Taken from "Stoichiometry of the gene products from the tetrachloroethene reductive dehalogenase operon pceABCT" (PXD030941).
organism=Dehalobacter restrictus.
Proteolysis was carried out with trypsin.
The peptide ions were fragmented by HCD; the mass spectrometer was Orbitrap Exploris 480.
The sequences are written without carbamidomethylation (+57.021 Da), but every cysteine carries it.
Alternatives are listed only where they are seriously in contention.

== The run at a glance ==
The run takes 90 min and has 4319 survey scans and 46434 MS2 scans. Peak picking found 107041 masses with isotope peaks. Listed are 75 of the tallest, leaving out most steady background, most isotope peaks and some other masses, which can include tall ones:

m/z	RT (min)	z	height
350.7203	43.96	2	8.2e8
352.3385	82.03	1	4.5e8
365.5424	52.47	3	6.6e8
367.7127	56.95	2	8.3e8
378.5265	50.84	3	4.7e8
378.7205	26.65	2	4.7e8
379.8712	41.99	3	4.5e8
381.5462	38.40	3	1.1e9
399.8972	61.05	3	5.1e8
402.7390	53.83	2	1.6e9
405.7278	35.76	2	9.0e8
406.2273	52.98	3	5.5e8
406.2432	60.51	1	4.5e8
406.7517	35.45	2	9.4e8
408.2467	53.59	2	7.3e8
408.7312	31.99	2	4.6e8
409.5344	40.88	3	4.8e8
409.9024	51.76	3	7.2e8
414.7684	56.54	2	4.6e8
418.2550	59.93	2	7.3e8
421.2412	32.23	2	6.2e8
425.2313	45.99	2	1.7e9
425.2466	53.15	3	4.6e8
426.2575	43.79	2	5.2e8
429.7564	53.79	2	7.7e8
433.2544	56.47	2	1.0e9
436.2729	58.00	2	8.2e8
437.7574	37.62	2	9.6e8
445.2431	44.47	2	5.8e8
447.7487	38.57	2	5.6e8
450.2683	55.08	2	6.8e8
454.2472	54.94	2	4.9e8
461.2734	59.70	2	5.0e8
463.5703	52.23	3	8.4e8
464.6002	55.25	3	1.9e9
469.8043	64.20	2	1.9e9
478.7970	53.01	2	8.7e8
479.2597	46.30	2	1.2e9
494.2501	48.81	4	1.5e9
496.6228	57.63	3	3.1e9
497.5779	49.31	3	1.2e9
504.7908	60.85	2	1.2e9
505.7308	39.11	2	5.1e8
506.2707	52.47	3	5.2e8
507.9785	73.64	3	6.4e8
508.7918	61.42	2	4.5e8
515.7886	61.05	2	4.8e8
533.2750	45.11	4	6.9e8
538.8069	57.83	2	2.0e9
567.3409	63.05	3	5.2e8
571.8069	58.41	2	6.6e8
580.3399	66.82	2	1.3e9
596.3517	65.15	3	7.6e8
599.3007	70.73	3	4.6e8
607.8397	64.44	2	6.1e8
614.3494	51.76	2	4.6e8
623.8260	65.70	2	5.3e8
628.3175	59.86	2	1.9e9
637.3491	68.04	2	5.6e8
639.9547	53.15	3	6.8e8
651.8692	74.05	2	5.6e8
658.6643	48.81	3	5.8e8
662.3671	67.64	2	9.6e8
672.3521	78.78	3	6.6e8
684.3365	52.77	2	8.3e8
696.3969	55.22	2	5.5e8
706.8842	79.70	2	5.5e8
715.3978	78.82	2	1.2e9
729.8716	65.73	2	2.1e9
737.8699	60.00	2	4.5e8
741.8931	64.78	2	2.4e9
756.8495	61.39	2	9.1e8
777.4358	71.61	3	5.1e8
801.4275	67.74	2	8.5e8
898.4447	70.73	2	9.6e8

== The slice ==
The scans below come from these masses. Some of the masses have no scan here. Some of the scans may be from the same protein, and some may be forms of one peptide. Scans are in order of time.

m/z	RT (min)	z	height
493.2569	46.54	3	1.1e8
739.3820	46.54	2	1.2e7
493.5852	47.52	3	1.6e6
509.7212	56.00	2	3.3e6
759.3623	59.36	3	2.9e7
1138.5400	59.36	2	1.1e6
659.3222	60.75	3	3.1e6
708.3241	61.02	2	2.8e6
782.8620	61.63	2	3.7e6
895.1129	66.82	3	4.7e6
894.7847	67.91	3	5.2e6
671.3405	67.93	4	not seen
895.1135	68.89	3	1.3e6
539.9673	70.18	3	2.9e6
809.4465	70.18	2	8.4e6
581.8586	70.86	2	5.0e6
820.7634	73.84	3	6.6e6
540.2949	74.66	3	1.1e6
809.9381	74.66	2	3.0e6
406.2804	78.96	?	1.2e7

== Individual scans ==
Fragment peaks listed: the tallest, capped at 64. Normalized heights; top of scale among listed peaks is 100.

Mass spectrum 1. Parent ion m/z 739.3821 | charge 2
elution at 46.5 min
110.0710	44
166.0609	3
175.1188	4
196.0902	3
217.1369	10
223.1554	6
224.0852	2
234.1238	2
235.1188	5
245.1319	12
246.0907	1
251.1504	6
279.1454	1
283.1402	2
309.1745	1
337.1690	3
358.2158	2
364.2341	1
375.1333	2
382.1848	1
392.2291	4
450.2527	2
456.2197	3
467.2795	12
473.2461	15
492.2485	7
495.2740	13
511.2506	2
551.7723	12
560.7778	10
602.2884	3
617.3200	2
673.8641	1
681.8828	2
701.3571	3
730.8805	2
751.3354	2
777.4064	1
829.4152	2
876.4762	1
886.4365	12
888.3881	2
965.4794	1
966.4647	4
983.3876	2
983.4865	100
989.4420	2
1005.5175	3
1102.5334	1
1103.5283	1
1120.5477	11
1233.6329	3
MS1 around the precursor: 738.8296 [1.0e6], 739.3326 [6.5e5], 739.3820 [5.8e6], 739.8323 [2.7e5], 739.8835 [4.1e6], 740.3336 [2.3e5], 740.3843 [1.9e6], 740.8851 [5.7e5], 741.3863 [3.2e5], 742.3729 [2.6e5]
First choice: MIIHPGQVEPSNR (confidence 99%)
Interpreted peaks:
| m/z | ion |
|---|---|
| 175.1188 | y1 |
| 473.2461 | y4 |
| 602.2884 | y5 |
| 701.3571 | y6 |
| 829.4152 | y7 |
| 886.4365 | y8 |
| 983.4865 | y9 |
| 492.2485 | y9 2+ |
| 1120.5477 | y10 |
| 560.7778 | y10 2+ |
| 1233.6329 | y11 |
| 617.3200 | y11 2+ |
| 673.8641 | y12 2+ |
| 245.1319 | b2 |
| 358.2158 | b3 |
| 495.2740 | b4 |
| 777.4064 | b7 |
| 876.4762 | b8 |
| 1005.5175 | b9 |
| 456.2197 | y4-NH3 |
| 965.4794 | y9-H2O |
| 966.4647 | y9-NH3 |
| 1102.5334 | y10-H2O |
| 1103.5283 | y10-NH3 |
| 551.7723 | y10-H2O 2+ |
| 217.1369 | a2 |
| 467.2795 | a4 |
| 223.1554 | internal IH-CO |
| 235.1188 | internal HP |
| 251.1504 | internal IH |
| 283.1402 | internal PGQ |
| 364.2341 | internal IIH |
| 511.2506 | internal PGQVE |
| 110.0710 | H immonium |

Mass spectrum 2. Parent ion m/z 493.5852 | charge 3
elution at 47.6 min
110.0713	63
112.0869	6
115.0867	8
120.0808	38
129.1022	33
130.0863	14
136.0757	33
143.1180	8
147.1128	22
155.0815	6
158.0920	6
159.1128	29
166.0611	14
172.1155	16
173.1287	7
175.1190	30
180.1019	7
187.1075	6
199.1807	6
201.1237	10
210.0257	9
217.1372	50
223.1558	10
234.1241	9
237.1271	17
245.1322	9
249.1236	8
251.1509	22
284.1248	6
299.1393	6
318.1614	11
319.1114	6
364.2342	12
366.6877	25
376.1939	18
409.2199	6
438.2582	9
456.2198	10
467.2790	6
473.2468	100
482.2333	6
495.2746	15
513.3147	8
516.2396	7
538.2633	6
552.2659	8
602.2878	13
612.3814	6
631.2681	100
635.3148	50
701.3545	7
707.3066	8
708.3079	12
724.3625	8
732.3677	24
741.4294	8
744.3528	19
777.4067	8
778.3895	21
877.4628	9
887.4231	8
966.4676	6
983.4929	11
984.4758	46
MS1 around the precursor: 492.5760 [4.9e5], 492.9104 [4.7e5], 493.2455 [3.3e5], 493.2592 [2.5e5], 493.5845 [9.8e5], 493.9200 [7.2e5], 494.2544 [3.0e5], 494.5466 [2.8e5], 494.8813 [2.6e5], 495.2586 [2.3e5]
Relative to scan 1, this peptide measures about 0.98 Da heavier. Recurring here: scan 1's b2, b4, y1, y4, y5 and y6. Moved by the same mass: scan 1's b7 to 778.3895, b8 to 877.4628, y8 to 887.4231, y9 to 984.4758.
First choice: MIIHPGQ(+0.98)VEPSNR (confidence 98%)
Interpreted peaks:
| m/z | ion |
|---|---|
| 175.1190 | y1 |
| 376.1939 | y3 |
| 473.2468 | y4 |
| 237.1271 | y4 2+ |
| 602.2878 | y5 |
| 701.3545 | y6 |
| 887.4231 | y8 |
| 984.4758 | y9 |
| 245.1322 | b2 |
| 495.2746 | b4 |
| 778.3895 | b7 |
| 877.4628 | b8 |
| 158.0920 | y1-NH3 |
| 456.2198 | y4-NH3 |
| 966.4676 | y9-H2O |
| 552.2659 | y10-H2O 2+ |
| 217.1372 | a2 |
| 467.2790 | a4 |
| 284.1248 | internal PGQ(+0.98) |
| 364.2342 | internal IIH |
| 110.0713 | H immonium |
| 112.0869 | R-NH3 immonium |

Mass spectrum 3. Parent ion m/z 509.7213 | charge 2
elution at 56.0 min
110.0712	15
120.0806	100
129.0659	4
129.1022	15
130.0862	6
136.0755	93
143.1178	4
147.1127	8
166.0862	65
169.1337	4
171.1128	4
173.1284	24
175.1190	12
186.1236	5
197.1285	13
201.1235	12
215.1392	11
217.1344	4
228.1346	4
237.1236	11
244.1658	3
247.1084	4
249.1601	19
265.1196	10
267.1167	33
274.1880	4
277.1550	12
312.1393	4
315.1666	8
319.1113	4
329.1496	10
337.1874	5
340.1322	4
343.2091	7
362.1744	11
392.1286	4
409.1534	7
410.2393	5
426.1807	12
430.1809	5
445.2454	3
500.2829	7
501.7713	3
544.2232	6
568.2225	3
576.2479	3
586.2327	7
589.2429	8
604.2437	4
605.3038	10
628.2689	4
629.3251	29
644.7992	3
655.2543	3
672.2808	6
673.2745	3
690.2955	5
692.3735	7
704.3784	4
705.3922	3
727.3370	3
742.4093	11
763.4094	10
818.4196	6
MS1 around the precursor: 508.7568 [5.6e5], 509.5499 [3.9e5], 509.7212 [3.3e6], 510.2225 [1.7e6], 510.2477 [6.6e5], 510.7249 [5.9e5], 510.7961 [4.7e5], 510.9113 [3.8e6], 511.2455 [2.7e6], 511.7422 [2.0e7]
First choice: no reliable match

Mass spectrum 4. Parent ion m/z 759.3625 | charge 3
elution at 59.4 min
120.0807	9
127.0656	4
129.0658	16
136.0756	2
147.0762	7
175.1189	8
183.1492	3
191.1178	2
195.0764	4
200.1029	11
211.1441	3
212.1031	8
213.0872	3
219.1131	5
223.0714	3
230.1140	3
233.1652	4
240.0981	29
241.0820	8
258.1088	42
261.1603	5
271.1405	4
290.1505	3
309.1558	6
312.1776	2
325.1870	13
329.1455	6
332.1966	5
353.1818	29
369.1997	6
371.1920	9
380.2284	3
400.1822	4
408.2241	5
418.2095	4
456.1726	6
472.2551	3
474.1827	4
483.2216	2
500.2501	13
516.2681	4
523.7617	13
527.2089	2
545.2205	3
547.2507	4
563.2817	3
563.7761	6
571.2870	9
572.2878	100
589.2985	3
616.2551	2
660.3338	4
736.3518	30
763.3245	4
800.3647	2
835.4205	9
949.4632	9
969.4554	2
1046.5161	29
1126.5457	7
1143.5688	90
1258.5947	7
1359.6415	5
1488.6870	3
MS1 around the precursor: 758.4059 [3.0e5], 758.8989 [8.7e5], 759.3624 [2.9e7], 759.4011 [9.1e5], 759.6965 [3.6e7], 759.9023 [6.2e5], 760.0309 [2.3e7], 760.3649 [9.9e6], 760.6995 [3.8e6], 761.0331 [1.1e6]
First choice: EQIFAAQETDPPNVYGFGHR (confidence 99%)
Interpreted peaks:
| m/z | ion |
|---|---|
| 175.1189 | y1 |
| 312.1776 | y2 |
| 369.1997 | y3 |
| 516.2681 | y4 |
| 736.3518 | y6 |
| 835.4205 | y7 |
| 418.2095 | y7 2+ |
| 949.4632 | y8 |
| 1046.5161 | y9 |
| 523.7617 | y9 2+ |
| 1143.5688 | y10 |
| 572.2878 | y10 2+ |
| 1258.5947 | y11 |
| 1359.6415 | y12 |
| 1488.6870 | y13 |
| 258.1088 | b2 |
| 371.1920 | b3 |
| 589.2985 | b5 |
| 660.3338 | b6 |
| 1126.5457 | y10-NH3 |
| 563.7761 | y10-NH3 2+ |
| 800.3647 | y14-NH3 2+ |
| 240.0981 | b2-H2O |
| 241.0820 | b2-NH3 |
| 353.1818 | b3-H2O |
| 500.2501 | b4-H2O |
| 571.2870 | b5-H2O |
| 230.1140 | a2 |
| 191.1178 | internal FA-CO |
| 200.1029 | internal AQ |
| 212.1031 | internal PN |
| 213.0872 | internal DP |
| 219.1131 | internal FA |
| 233.1652 | internal IF-CO |
| 261.1603 | internal IF |
| 271.1405 | internal AAQ |
| 290.1505 | internal FAA |
| 309.1558 | internal PPN |
| 329.1455 | internal AQE |
| 332.1966 | internal IFA |
| 400.1822 | internal AAQE |
| 408.2241 | internal PPNV |
| 474.1827 | internal QETD |
| 120.0807 | F immonium |
| 136.0756 | Y immonium |

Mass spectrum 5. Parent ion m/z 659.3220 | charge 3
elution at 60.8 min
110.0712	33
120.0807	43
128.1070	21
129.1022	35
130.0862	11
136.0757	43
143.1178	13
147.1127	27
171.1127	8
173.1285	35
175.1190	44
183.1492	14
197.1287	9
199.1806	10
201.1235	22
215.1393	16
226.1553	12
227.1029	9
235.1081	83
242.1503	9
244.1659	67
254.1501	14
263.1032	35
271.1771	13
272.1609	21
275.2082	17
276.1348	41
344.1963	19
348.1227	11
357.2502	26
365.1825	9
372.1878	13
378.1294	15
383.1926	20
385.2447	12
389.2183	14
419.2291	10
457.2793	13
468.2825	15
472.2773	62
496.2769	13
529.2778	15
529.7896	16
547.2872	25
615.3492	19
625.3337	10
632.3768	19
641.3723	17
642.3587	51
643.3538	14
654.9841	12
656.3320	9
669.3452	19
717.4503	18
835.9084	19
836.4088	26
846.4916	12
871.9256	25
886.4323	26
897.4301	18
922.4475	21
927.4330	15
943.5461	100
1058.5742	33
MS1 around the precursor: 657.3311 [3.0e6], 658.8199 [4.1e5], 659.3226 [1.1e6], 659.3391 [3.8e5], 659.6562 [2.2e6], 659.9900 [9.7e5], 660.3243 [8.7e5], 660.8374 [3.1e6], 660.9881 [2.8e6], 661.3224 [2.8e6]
First choice: unassigned

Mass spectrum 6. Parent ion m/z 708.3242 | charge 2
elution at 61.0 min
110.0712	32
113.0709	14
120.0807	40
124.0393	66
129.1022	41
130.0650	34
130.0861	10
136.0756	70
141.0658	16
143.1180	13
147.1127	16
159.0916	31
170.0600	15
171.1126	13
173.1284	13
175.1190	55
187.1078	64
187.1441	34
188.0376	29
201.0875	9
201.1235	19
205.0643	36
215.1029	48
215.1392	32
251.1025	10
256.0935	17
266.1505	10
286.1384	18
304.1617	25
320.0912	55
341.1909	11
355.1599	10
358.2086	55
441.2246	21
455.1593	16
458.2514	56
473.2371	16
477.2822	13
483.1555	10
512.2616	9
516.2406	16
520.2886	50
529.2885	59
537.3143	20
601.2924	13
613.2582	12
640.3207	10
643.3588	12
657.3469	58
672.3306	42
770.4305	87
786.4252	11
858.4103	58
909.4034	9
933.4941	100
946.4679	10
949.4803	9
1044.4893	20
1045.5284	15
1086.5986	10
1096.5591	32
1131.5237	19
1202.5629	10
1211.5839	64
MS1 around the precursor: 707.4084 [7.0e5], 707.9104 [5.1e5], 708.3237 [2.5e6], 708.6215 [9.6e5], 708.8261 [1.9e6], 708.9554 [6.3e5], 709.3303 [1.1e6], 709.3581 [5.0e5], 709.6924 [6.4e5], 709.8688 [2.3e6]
First choice: GM(+15.99)DYYLQAPWR (confidence 99%)
Interpreted peaks:
| m/z | ion |
|---|---|
| 175.1190 | y1 |
| 458.2514 | y3 |
| 529.2885 | y4 |
| 657.3469 | y5 |
| 770.4305 | y6 |
| 933.4941 | y7 |
| 1096.5591 | y8 |
| 1211.5839 | y9 |
| 205.0643 | b2 |
| 320.0912 | b3 |
| 483.1555 | b4 |
| 441.2246 | y3-NH3 |
| 512.2616 | y4-NH3 |
| 640.3207 | y5-NH3 |
| 141.0658 | b2-CH4SO |
| 256.0935 | b3-CH4SO |
| 455.1593 | a4 |
| 136.0756 | Y immonium |
| 159.0916 | W immonium |

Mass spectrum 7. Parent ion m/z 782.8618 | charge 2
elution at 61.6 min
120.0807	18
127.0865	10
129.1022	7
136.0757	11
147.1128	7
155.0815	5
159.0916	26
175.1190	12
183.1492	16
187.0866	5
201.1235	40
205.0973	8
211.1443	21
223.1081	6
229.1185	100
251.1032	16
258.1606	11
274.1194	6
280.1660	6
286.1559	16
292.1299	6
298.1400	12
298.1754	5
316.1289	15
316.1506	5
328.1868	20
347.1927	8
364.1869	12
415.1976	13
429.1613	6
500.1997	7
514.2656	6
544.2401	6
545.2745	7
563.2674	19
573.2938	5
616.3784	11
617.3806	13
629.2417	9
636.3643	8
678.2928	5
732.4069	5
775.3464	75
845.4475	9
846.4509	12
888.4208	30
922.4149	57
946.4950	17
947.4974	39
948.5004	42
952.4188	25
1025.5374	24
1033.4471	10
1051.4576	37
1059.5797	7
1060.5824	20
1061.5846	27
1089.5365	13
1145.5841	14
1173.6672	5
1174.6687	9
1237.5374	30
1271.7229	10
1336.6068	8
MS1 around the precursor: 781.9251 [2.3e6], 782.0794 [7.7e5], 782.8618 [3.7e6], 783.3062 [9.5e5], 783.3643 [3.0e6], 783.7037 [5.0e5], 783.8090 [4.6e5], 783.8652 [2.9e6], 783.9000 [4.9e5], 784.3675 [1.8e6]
First choice: VEVWEFPDSEAEK (confidence 99%)
Interpreted peaks:
| m/z | ion |
|---|---|
| 147.1128 | y1 |
| 347.1927 | y3 |
| 563.2674 | y5 |
| 678.2928 | y6 |
| 775.3464 | y7 |
| 922.4149 | y8 |
| 1051.4576 | y9 |
| 1237.5374 | y10 |
| 1336.6068 | y11 |
| 229.1185 | b2 |
| 328.1868 | b3 |
| 514.2656 | b4 |
| 129.1022 | y1-H2O |
| 1033.4471 | y9-H2O |
| 201.1235 | a2 |
| 258.1606 | internal VW-CO |
| 286.1559 | internal VW |
| 316.1289 | internal WE |
| 415.1976 | internal EVW |
| 429.1613 | internal PDSE |
| 500.1997 | internal PDSEA |
| 544.2401 | internal EVWE |
| 629.2417 | internal PDSEAE |
| 120.0807 | F immonium |
| 159.0916 | W immonium |

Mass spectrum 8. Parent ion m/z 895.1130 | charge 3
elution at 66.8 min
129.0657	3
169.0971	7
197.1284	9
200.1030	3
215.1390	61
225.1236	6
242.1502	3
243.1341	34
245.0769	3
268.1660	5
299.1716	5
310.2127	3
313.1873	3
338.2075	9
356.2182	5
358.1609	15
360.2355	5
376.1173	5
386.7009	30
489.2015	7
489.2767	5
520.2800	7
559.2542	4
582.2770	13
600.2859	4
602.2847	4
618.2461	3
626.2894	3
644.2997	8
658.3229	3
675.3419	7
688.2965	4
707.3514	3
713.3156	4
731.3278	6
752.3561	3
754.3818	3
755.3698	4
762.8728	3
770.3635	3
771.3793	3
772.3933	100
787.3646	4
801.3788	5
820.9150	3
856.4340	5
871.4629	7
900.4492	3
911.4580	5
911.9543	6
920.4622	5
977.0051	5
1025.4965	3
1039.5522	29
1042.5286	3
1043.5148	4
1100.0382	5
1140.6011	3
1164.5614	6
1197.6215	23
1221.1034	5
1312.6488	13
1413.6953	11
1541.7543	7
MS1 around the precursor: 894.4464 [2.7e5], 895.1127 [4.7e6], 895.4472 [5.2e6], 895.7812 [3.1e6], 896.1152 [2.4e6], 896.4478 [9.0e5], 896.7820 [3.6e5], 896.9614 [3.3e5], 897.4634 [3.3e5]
First choice: EIIEDMIQAVQTN(+0.98)GTPAVPGEEGRK (confidence 99%)
Interpreted peaks:
| m/z | ion |
|---|---|
| 360.2355 | y3 |
| 489.2767 | y4 |
| 675.3419 | y6 |
| 772.3933 | y7 |
| 386.7009 | y7 2+ |
| 871.4629 | y8 |
| 1039.5522 | y10 |
| 520.2800 | y10 2+ |
| 1140.6011 | y11 |
| 1197.6215 | y12 |
| 1312.6488 | y13 |
| 1413.6953 | y14 |
| 707.3514 | y14 2+ |
| 1541.7543 | y15 |
| 771.3793 | y15 2+ |
| 820.9150 | y16 2+ |
| 856.4340 | y17 2+ |
| 920.4622 | y18 2+ |
| 977.0051 | y19 2+ |
| 1042.5286 | y20 2+ |
| 1100.0382 | y21 2+ |
| 1164.5614 | y22 2+ |
| 1221.1034 | y23 2+ |
| 243.1341 | b2 |
| 356.2182 | b3 |
| 600.2859 | b5 |
| 731.3278 | b6 |
| 1043.5148 | b9 |
| 754.3818 | y7-H2O |
| 755.3698 | y7-NH3 |
| 762.8728 | y15-NH3 2+ |
| 911.4580 | y18-H2O 2+ |
| 911.9543 | y18-NH3 2+ |
| 225.1236 | b2-H2O |
| 338.2075 | b3-H2O |
| 582.2770 | b5-H2O |
| 713.3156 | b6-H2O |
| 1025.4965 | b9-H2O |
| 215.1390 | a2 |
| 169.0971 | internal PA |
| 197.1284 | internal VP |
| 200.1030 | internal QA |
| 242.1502 | internal IQ |
| 245.0769 | internal ED |
| 268.1660 | internal PAV |
| 299.1716 | internal QAV |
| 313.1873 | internal IQA |
| 358.1609 | internal IED |
| 376.1173 | internal EDM |
| 489.2015 | internal IEDM |
| 626.2894 | internal PGEEGR |

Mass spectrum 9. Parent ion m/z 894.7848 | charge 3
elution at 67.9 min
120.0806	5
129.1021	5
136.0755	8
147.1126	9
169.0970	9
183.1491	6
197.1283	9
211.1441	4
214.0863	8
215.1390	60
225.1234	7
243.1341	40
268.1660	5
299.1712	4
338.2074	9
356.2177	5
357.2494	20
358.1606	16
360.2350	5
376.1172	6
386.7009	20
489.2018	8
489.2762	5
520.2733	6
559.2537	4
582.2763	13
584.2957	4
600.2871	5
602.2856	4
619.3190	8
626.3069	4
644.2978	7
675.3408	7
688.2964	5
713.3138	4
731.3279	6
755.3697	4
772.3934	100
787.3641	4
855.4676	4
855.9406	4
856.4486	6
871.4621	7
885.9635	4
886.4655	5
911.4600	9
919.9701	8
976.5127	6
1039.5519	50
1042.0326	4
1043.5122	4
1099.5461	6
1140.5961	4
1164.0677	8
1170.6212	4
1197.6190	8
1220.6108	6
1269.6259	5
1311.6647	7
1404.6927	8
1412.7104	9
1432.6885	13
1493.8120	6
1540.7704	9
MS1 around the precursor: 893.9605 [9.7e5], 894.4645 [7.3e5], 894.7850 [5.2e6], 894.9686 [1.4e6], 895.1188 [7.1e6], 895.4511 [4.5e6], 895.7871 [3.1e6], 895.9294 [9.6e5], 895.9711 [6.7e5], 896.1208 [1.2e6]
Relative to scan 8, this peptide measures about 0.98 Da lighter. The peaks in common include scan 8's y4, y6, y7, y7 2+, y8, y10, y11 and y12. Shifted by that mass, divided by the ion's charge: that scan's y13 to 1311.6647, y14 to 1412.7104, y15 to 1540.7704, y17 2+ to 855.9406, y18 2+ to 919.9701.
First choice: EIIEDMIQAVQTNGTPAVPGEEGRK (confidence 99%)
Interpreted peaks:
| m/z | ion |
|---|---|
| 147.1126 | y1 |
| 360.2350 | y3 |
| 489.2762 | y4 |
| 675.3408 | y6 |
| 772.3934 | y7 |
| 386.7009 | y7 2+ |
| 871.4621 | y8 |
| 1039.5519 | y10 |
| 1140.5961 | y11 |
| 1197.6190 | y12 |
| 1311.6647 | y13 |
| 1412.7104 | y14 |
| 1540.7704 | y15 |
| 855.9406 | y17 2+ |
| 919.9701 | y18 2+ |
| 976.5127 | y19 2+ |
| 1042.0326 | y20 2+ |
| 1099.5461 | y21 2+ |
| 1164.0677 | y22 2+ |
| 1220.6108 | y23 2+ |
| 243.1341 | b2 |
| 356.2177 | b3 |
| 600.2871 | b5 |
| 731.3279 | b6 |
| 1043.5122 | b9 |
| 129.1021 | y1-H2O |
| 755.3697 | y7-NH3 |
| 911.4600 | y18-NH3 2+ |
| 225.1234 | b2-H2O |
| 338.2074 | b3-H2O |
| 582.2763 | b5-H2O |
| 713.3138 | b6-H2O |
| 215.1390 | a2 |
| 169.0970 | internal PA |
| 197.1283 | internal VP |
| 268.1660 | internal PAV |
| 299.1712 | internal QAV |
| 358.1606 | internal IED |
| 376.1172 | internal EDM |
| 489.2018 | internal IEDM |
| 856.4486 | y17 2+ M+1 |
Likely interfering peptide: ERYGIPFASFTYPIK (2+), giving y3 357.2494, b5 619.3190, y10 1170.6212, b11 1269.6259, b12 1432.6885

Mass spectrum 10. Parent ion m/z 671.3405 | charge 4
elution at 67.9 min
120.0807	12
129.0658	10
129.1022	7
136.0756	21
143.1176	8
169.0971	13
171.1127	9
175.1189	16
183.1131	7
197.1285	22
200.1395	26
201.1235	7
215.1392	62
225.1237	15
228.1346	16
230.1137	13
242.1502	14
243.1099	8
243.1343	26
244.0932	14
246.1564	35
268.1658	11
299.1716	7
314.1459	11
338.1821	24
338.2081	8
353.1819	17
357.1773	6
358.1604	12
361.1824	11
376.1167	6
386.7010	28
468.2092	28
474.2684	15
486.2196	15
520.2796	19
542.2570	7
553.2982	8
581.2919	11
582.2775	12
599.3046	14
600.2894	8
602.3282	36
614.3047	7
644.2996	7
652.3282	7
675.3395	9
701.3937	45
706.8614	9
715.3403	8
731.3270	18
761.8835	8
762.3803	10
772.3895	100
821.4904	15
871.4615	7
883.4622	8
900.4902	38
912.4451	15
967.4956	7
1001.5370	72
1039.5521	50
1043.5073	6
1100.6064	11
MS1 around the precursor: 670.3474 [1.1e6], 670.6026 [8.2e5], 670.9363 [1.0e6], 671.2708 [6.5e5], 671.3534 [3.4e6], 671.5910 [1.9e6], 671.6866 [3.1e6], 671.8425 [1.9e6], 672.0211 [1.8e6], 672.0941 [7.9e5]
Same neutral mass as scan 9, at another charge and at about the same time. Shared peaks include scan 9's b5, b6, b9, y6, y7, y7 2+, y8 and y10.
First choice: EIIEDMIQAVQTNGTPAVPGEEGRK (confidence 90%)
Interpreted peaks:
| m/z | ion |
|---|---|
| 675.3395 | y6 |
| 772.3895 | y7 |
| 386.7010 | y7 2+ |
| 871.4615 | y8 |
| 1039.5521 | y10 |
| 520.2796 | y10 2+ |
| 706.8614 | y14 2+ |
| 243.1343 | b2 |
| 600.2894 | b5 |
| 731.3270 | b6 |
| 1043.5073 | b9 |
| 129.1022 | y1-H2O |
| 761.8835 | y15-H2O 2+ |
| 762.3803 | y15-NH3 2+ |
| 967.4956 | y19-H2O 2+ |
| 225.1237 | b2-H2O |
| 338.2081 | b3-H2O |
| 582.2775 | b5-H2O |
| 215.1392 | a2 |
| 268.1658 | internal PAV |
| 299.1716 | internal QAV |
| 358.1604 | internal IED |
| 376.1167 | internal EDM |

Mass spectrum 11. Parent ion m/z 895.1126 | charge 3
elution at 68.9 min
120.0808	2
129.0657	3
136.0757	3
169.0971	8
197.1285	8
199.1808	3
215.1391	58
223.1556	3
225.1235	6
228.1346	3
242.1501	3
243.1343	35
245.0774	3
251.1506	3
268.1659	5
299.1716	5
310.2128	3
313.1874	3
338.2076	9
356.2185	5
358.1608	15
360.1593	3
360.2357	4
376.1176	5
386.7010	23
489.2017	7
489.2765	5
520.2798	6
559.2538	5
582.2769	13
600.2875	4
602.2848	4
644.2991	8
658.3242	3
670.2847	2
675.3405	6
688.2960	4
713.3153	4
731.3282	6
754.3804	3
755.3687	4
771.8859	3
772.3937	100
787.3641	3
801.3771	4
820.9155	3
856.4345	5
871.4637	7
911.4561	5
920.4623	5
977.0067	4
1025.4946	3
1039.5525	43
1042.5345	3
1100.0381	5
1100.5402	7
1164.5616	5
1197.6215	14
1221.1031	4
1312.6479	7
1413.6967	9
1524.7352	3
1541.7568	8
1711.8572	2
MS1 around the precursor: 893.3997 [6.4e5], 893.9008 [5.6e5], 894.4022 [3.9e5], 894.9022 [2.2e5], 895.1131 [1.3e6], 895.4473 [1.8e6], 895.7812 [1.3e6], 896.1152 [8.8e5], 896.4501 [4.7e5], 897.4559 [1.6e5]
The same precursor as scan 8, but 2 min later. The peaks in common include scan 8's y16 2+, y17 2+, y18 2+, y19 2+, y20 2+, y21 2+, y22 2+ and y23 2+.
First choice: EIIEDMIQAVQTN(+0.98)GTPAVPGEEGRK (confidence 99%)
Interpreted peaks:
| m/z | ion |
|---|---|
| 360.2357 | y3 |
| 489.2765 | y4 |
| 675.3405 | y6 |
| 772.3937 | y7 |
| 386.7010 | y7 2+ |
| 871.4637 | y8 |
| 1039.5525 | y10 |
| 520.2798 | y10 2+ |
| 1197.6215 | y12 |
| 1312.6479 | y13 |
| 1413.6967 | y14 |
| 1541.7568 | y15 |
| 820.9155 | y16 2+ |
| 1711.8572 | y17 |
| 856.4345 | y17 2+ |
| 920.4623 | y18 2+ |
| 977.0067 | y19 2+ |
| 1042.5345 | y20 2+ |
| 1100.0381 | y21 2+ |
| 1164.5616 | y22 2+ |
| 1221.1031 | y23 2+ |
| 243.1343 | b2 |
| 356.2185 | b3 |
| 600.2875 | b5 |
| 731.3282 | b6 |
| 754.3804 | y7-H2O |
| 755.3687 | y7-NH3 |
| 1524.7352 | y15-NH3 |
| 911.4561 | y18-H2O 2+ |
| 225.1235 | b2-H2O |
| 338.2076 | b3-H2O |
| 582.2769 | b5-H2O |
| 713.3153 | b6-H2O |
| 1025.4946 | b9-H2O |
| 215.1391 | a2 |
| 169.0971 | internal PA |
| 197.1285 | internal VP |
| 228.1346 | internal VQ |
| 242.1501 | internal IQ |
| 245.0774 | internal ED |
| 268.1659 | internal PAV |
| 299.1716 | internal QAV |
| 313.1874 | internal IQA |
| 358.1608 | internal IED |
| 360.1593 | internal DMI |
| 376.1176 | internal EDM |
| 489.2017 | internal IEDM |
| 1100.5402 | y21 2+ M+1 |

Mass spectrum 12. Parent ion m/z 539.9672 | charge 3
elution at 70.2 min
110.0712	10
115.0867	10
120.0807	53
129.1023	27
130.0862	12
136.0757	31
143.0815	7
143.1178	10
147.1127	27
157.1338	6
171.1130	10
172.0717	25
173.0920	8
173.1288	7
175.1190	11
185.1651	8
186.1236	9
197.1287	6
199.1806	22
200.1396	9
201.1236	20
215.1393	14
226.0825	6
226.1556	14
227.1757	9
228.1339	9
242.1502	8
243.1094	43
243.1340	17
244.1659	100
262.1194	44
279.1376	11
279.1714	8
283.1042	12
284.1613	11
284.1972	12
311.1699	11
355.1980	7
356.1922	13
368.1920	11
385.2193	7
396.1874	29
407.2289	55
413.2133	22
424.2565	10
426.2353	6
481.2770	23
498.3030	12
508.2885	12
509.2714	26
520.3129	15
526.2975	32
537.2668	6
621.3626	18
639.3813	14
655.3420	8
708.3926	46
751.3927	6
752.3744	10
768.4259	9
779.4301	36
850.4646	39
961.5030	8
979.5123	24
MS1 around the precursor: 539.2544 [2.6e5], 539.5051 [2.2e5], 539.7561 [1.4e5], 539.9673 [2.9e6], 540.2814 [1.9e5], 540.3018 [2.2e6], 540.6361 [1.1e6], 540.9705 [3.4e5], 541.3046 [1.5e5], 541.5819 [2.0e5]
First choice: NGAIGLIEAASTIYPK (confidence 99%)
Interpreted peaks:
| m/z | ion |
|---|---|
| 147.1127 | y1 |
| 244.1659 | y2 |
| 407.2289 | y3 |
| 520.3129 | y4 |
| 621.3626 | y5 |
| 708.3926 | y6 |
| 779.4301 | y7 |
| 850.4646 | y8 |
| 979.5123 | y9 |
| 172.0717 | b2 |
| 243.1094 | b3 |
| 356.1922 | b4 |
| 413.2133 | b5 |
| 526.2975 | b6 |
| 639.3813 | b7 |
| 768.4259 | b8 |
| 129.1023 | y1-H2O |
| 130.0862 | y1-NH3 |
| 226.1556 | y2-H2O |
| 961.5030 | y9-H2O |
| 226.0825 | b3-NH3 |
| 396.1874 | b5-NH3 |
| 508.2885 | b6-H2O |
| 509.2714 | b6-NH3 |
| 751.3927 | b8-NH3 |
| 385.2193 | a5 |
| 498.3030 | a6 |
| 115.0867 | internal AA-CO |
| 143.0815 | internal AA |
| 143.1178 | internal IG-CO |
| 171.1130 | internal IG |
| 197.1287 | internal TI-H2O |
| 199.1806 | internal LI-CO |
| 215.1393 | internal TI |
| 227.1757 | internal LI |
| 242.1502 | internal GAI |
| 243.1340 | internal IE |
| 284.1972 | internal IGL |
| 136.0757 | Y immonium |

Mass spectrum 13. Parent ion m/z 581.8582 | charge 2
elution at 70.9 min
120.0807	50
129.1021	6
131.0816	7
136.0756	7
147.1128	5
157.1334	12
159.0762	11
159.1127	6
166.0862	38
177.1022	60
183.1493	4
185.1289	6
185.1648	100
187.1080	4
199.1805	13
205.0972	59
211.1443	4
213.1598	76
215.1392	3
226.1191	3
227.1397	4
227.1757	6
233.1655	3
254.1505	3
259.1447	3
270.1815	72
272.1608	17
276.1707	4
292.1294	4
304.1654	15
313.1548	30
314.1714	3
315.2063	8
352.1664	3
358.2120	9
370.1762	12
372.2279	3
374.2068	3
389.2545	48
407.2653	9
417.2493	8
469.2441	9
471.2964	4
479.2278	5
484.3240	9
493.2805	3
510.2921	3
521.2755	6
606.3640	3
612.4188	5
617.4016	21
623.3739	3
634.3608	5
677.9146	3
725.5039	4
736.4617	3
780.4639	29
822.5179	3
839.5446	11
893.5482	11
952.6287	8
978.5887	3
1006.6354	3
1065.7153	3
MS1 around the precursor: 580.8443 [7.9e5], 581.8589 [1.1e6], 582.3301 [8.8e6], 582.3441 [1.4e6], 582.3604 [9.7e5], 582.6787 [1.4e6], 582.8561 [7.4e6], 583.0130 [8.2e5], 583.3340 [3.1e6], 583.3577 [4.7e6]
First choice: ALEIILSIYK (confidence 90%)
Interpreted peaks:
| m/z | ion |
|---|---|
| 147.1128 | y1 |
| 510.2921 | y4 |
| 623.3739 | y5 |
| 736.4617 | y6 |
| 978.5887 | y8 |
| 185.1289 | b2 |
| 314.1714 | b3 |
| 129.1021 | y1-H2O |
| 157.1334 | a2 |
| 136.0756 | Y immonium |
Likely interfering peptide: VSGFMGTLLNIKPVIR (3+), giving b2 187.1080, y4 484.3240, y5 612.4188, y6 725.5039, y7 839.5446, y8 952.6287, y9 1065.7153

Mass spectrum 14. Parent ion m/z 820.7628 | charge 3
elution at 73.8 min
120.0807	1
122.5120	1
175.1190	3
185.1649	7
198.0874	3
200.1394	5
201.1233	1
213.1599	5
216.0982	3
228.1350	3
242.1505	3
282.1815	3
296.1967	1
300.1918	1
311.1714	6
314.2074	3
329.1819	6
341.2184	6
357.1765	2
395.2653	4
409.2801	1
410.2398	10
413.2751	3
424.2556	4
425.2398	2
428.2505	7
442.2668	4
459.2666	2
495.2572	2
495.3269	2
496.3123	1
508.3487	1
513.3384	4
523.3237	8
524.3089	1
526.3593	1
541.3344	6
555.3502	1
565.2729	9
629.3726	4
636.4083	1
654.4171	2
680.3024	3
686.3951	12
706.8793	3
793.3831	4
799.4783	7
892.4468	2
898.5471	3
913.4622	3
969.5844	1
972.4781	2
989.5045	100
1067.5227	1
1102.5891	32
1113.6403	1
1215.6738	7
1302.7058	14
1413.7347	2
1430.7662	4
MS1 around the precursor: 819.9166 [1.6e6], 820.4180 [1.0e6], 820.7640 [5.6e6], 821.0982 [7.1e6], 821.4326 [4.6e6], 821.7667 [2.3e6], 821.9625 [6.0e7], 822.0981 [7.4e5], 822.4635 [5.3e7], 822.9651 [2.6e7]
First choice: NIEETLNVFGETGSAVIGGIAVNR (confidence 90%)
Interpreted peaks:
| m/z | ion |
|---|---|
| 175.1190 | y1 |
| 459.2666 | y4 |
| 629.3726 | y6 |
| 686.3951 | y7 |
| 799.4783 | y8 |
| 898.5471 | y9 |
| 969.5844 | y10 |
| 1113.6403 | y12 |
| 228.1350 | b2 |
| 357.1765 | b3 |
| 913.4622 | b8 |
| 200.1394 | a2 |
| 329.1819 | a3 |
| 120.0807 | F immonium |

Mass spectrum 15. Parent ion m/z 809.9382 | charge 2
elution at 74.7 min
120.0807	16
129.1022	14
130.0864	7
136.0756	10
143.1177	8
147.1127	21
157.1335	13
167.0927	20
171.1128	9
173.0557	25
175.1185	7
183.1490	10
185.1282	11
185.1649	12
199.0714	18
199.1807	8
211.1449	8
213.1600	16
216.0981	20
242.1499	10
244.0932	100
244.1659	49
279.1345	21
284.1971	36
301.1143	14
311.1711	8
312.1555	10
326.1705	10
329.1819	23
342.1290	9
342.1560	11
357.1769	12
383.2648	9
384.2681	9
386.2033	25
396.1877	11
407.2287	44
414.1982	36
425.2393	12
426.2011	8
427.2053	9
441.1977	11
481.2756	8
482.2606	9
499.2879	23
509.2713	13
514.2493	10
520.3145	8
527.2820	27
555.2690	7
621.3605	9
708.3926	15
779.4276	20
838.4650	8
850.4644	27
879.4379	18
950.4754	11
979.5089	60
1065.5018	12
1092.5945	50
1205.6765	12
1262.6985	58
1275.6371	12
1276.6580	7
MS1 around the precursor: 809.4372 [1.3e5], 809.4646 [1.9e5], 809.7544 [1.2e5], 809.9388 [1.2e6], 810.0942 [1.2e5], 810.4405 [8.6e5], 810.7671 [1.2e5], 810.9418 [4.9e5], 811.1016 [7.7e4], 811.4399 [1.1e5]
Relative to scan 12, the neutral mass is about 0.98 Da heavier. Recurring here: that scan's y2, y3, y4, y5, y6, y7, y8 and y9. Moved by the same mass: that scan's b2 to 173.0557, b3 to 244.0932, b4 to 357.1769, b5 to 414.1982, b6 to 527.2820.
First choice: N(+0.98)GAIGLIEAASTIYPK (confidence 99%)
Interpreted peaks:
| m/z | ion |
|---|---|
| 147.1127 | y1 |
| 244.1659 | y2 |
| 407.2287 | y3 |
| 520.3145 | y4 |
| 621.3605 | y5 |
| 708.3926 | y6 |
| 779.4276 | y7 |
| 850.4644 | y8 |
| 979.5089 | y9 |
| 1092.5945 | y10 |
| 1205.6765 | y11 |
| 1262.6985 | y12 |
| 173.0557 | b2 |
| 244.0932 | b3 |
| 357.1769 | b4 |
| 414.1982 | b5 |
| 527.2820 | b6 |
| 129.1022 | y1-H2O |
| 130.0864 | y1-NH3 |
| 396.1877 | b5-H2O |
| 509.2713 | b6-H2O |
| 216.0981 | a3 |
| 329.1819 | a4 |
| 386.2033 | a5 |
| 499.2879 | a6 |
| 143.1177 | internal IG-CO |
| 157.1335 | internal AI-CO |
| 171.1128 | internal IG |
| 185.1282 | internal AI |
| 242.1499 | internal GAI |
| 284.1971 | internal IGL |
| 136.0756 | Y immonium |

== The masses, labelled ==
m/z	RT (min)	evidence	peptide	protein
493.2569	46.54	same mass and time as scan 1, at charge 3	MIIHPGQVEPSNR	-
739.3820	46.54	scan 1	MIIHPGQVEPSNR	-
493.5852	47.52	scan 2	MIIHPGQ(+0.98)VEPSNR	-
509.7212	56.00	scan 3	unlabelled	-
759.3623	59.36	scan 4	EQIFAAQETDPPNVYGFGHR	Gfo/Idh/MocA family oxidoreductase (A0A857DLT1)
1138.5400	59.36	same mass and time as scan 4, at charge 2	EQIFAAQETDPPNVYGFGHR	Gfo/Idh/MocA family oxidoreductase (A0A857DLT1)
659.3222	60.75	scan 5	unlabelled	-
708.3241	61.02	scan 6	GM(+15.99)DYYLQAPWR	Gfo/Idh/MocA family oxidoreductase (A0A857DLT1)
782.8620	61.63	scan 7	VEVWEFPDSEAEK	Gfo/Idh/MocA family oxidoreductase (A0A857DLT1)
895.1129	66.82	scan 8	EIIEDMIQAVQTN(+0.98)GTPAVPGEEGRK	Gfo/Idh/MocA family oxidoreductase (A0A857DLT1)
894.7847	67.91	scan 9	EIIEDMIQAVQTNGTPAVPGEEGRK	Gfo/Idh/MocA family oxidoreductase (A0A857DLT1)
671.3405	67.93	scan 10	EIIEDMIQAVQTNGTPAVPGEEGRK	Gfo/Idh/MocA family oxidoreductase (A0A857DLT1)
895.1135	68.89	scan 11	EIIEDMIQAVQTN(+0.98)GTPAVPGEEGRK	Gfo/Idh/MocA family oxidoreductase (A0A857DLT1)
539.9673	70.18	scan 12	NGAIGLIEAASTIYPK	Gfo/Idh/MocA family oxidoreductase (A0A857DLT1)
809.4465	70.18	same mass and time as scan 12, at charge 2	NGAIGLIEAASTIYPK	Gfo/Idh/MocA family oxidoreductase (A0A857DLT1)
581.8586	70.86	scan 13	ALEIILSIYK	Gfo/Idh/MocA family oxidoreductase (A0A857DLT1)
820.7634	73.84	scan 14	NIEETLNVFGETGSAVIGGIAVNR	Gfo/Idh/MocA family oxidoreductase (A0A857DLT1)
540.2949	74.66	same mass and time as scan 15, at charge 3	N(+0.98)GAIGLIEAASTIYPK	Gfo/Idh/MocA family oxidoreductase (A0A857DLT1)
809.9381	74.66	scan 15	N(+0.98)GAIGLIEAASTIYPK	Gfo/Idh/MocA family oxidoreductase (A0A857DLT1)
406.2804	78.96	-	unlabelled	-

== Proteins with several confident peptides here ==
- Scans 4, 6, 7, 8, 9, 10, 11, 12, 13, 14 and 15: 7 peptides of Gfo/Idh/MocA family oxidoreductase (GQ588_13370, A0A857DLT1). These scans cover residues 159-169 and 225-332 of its 347 residues.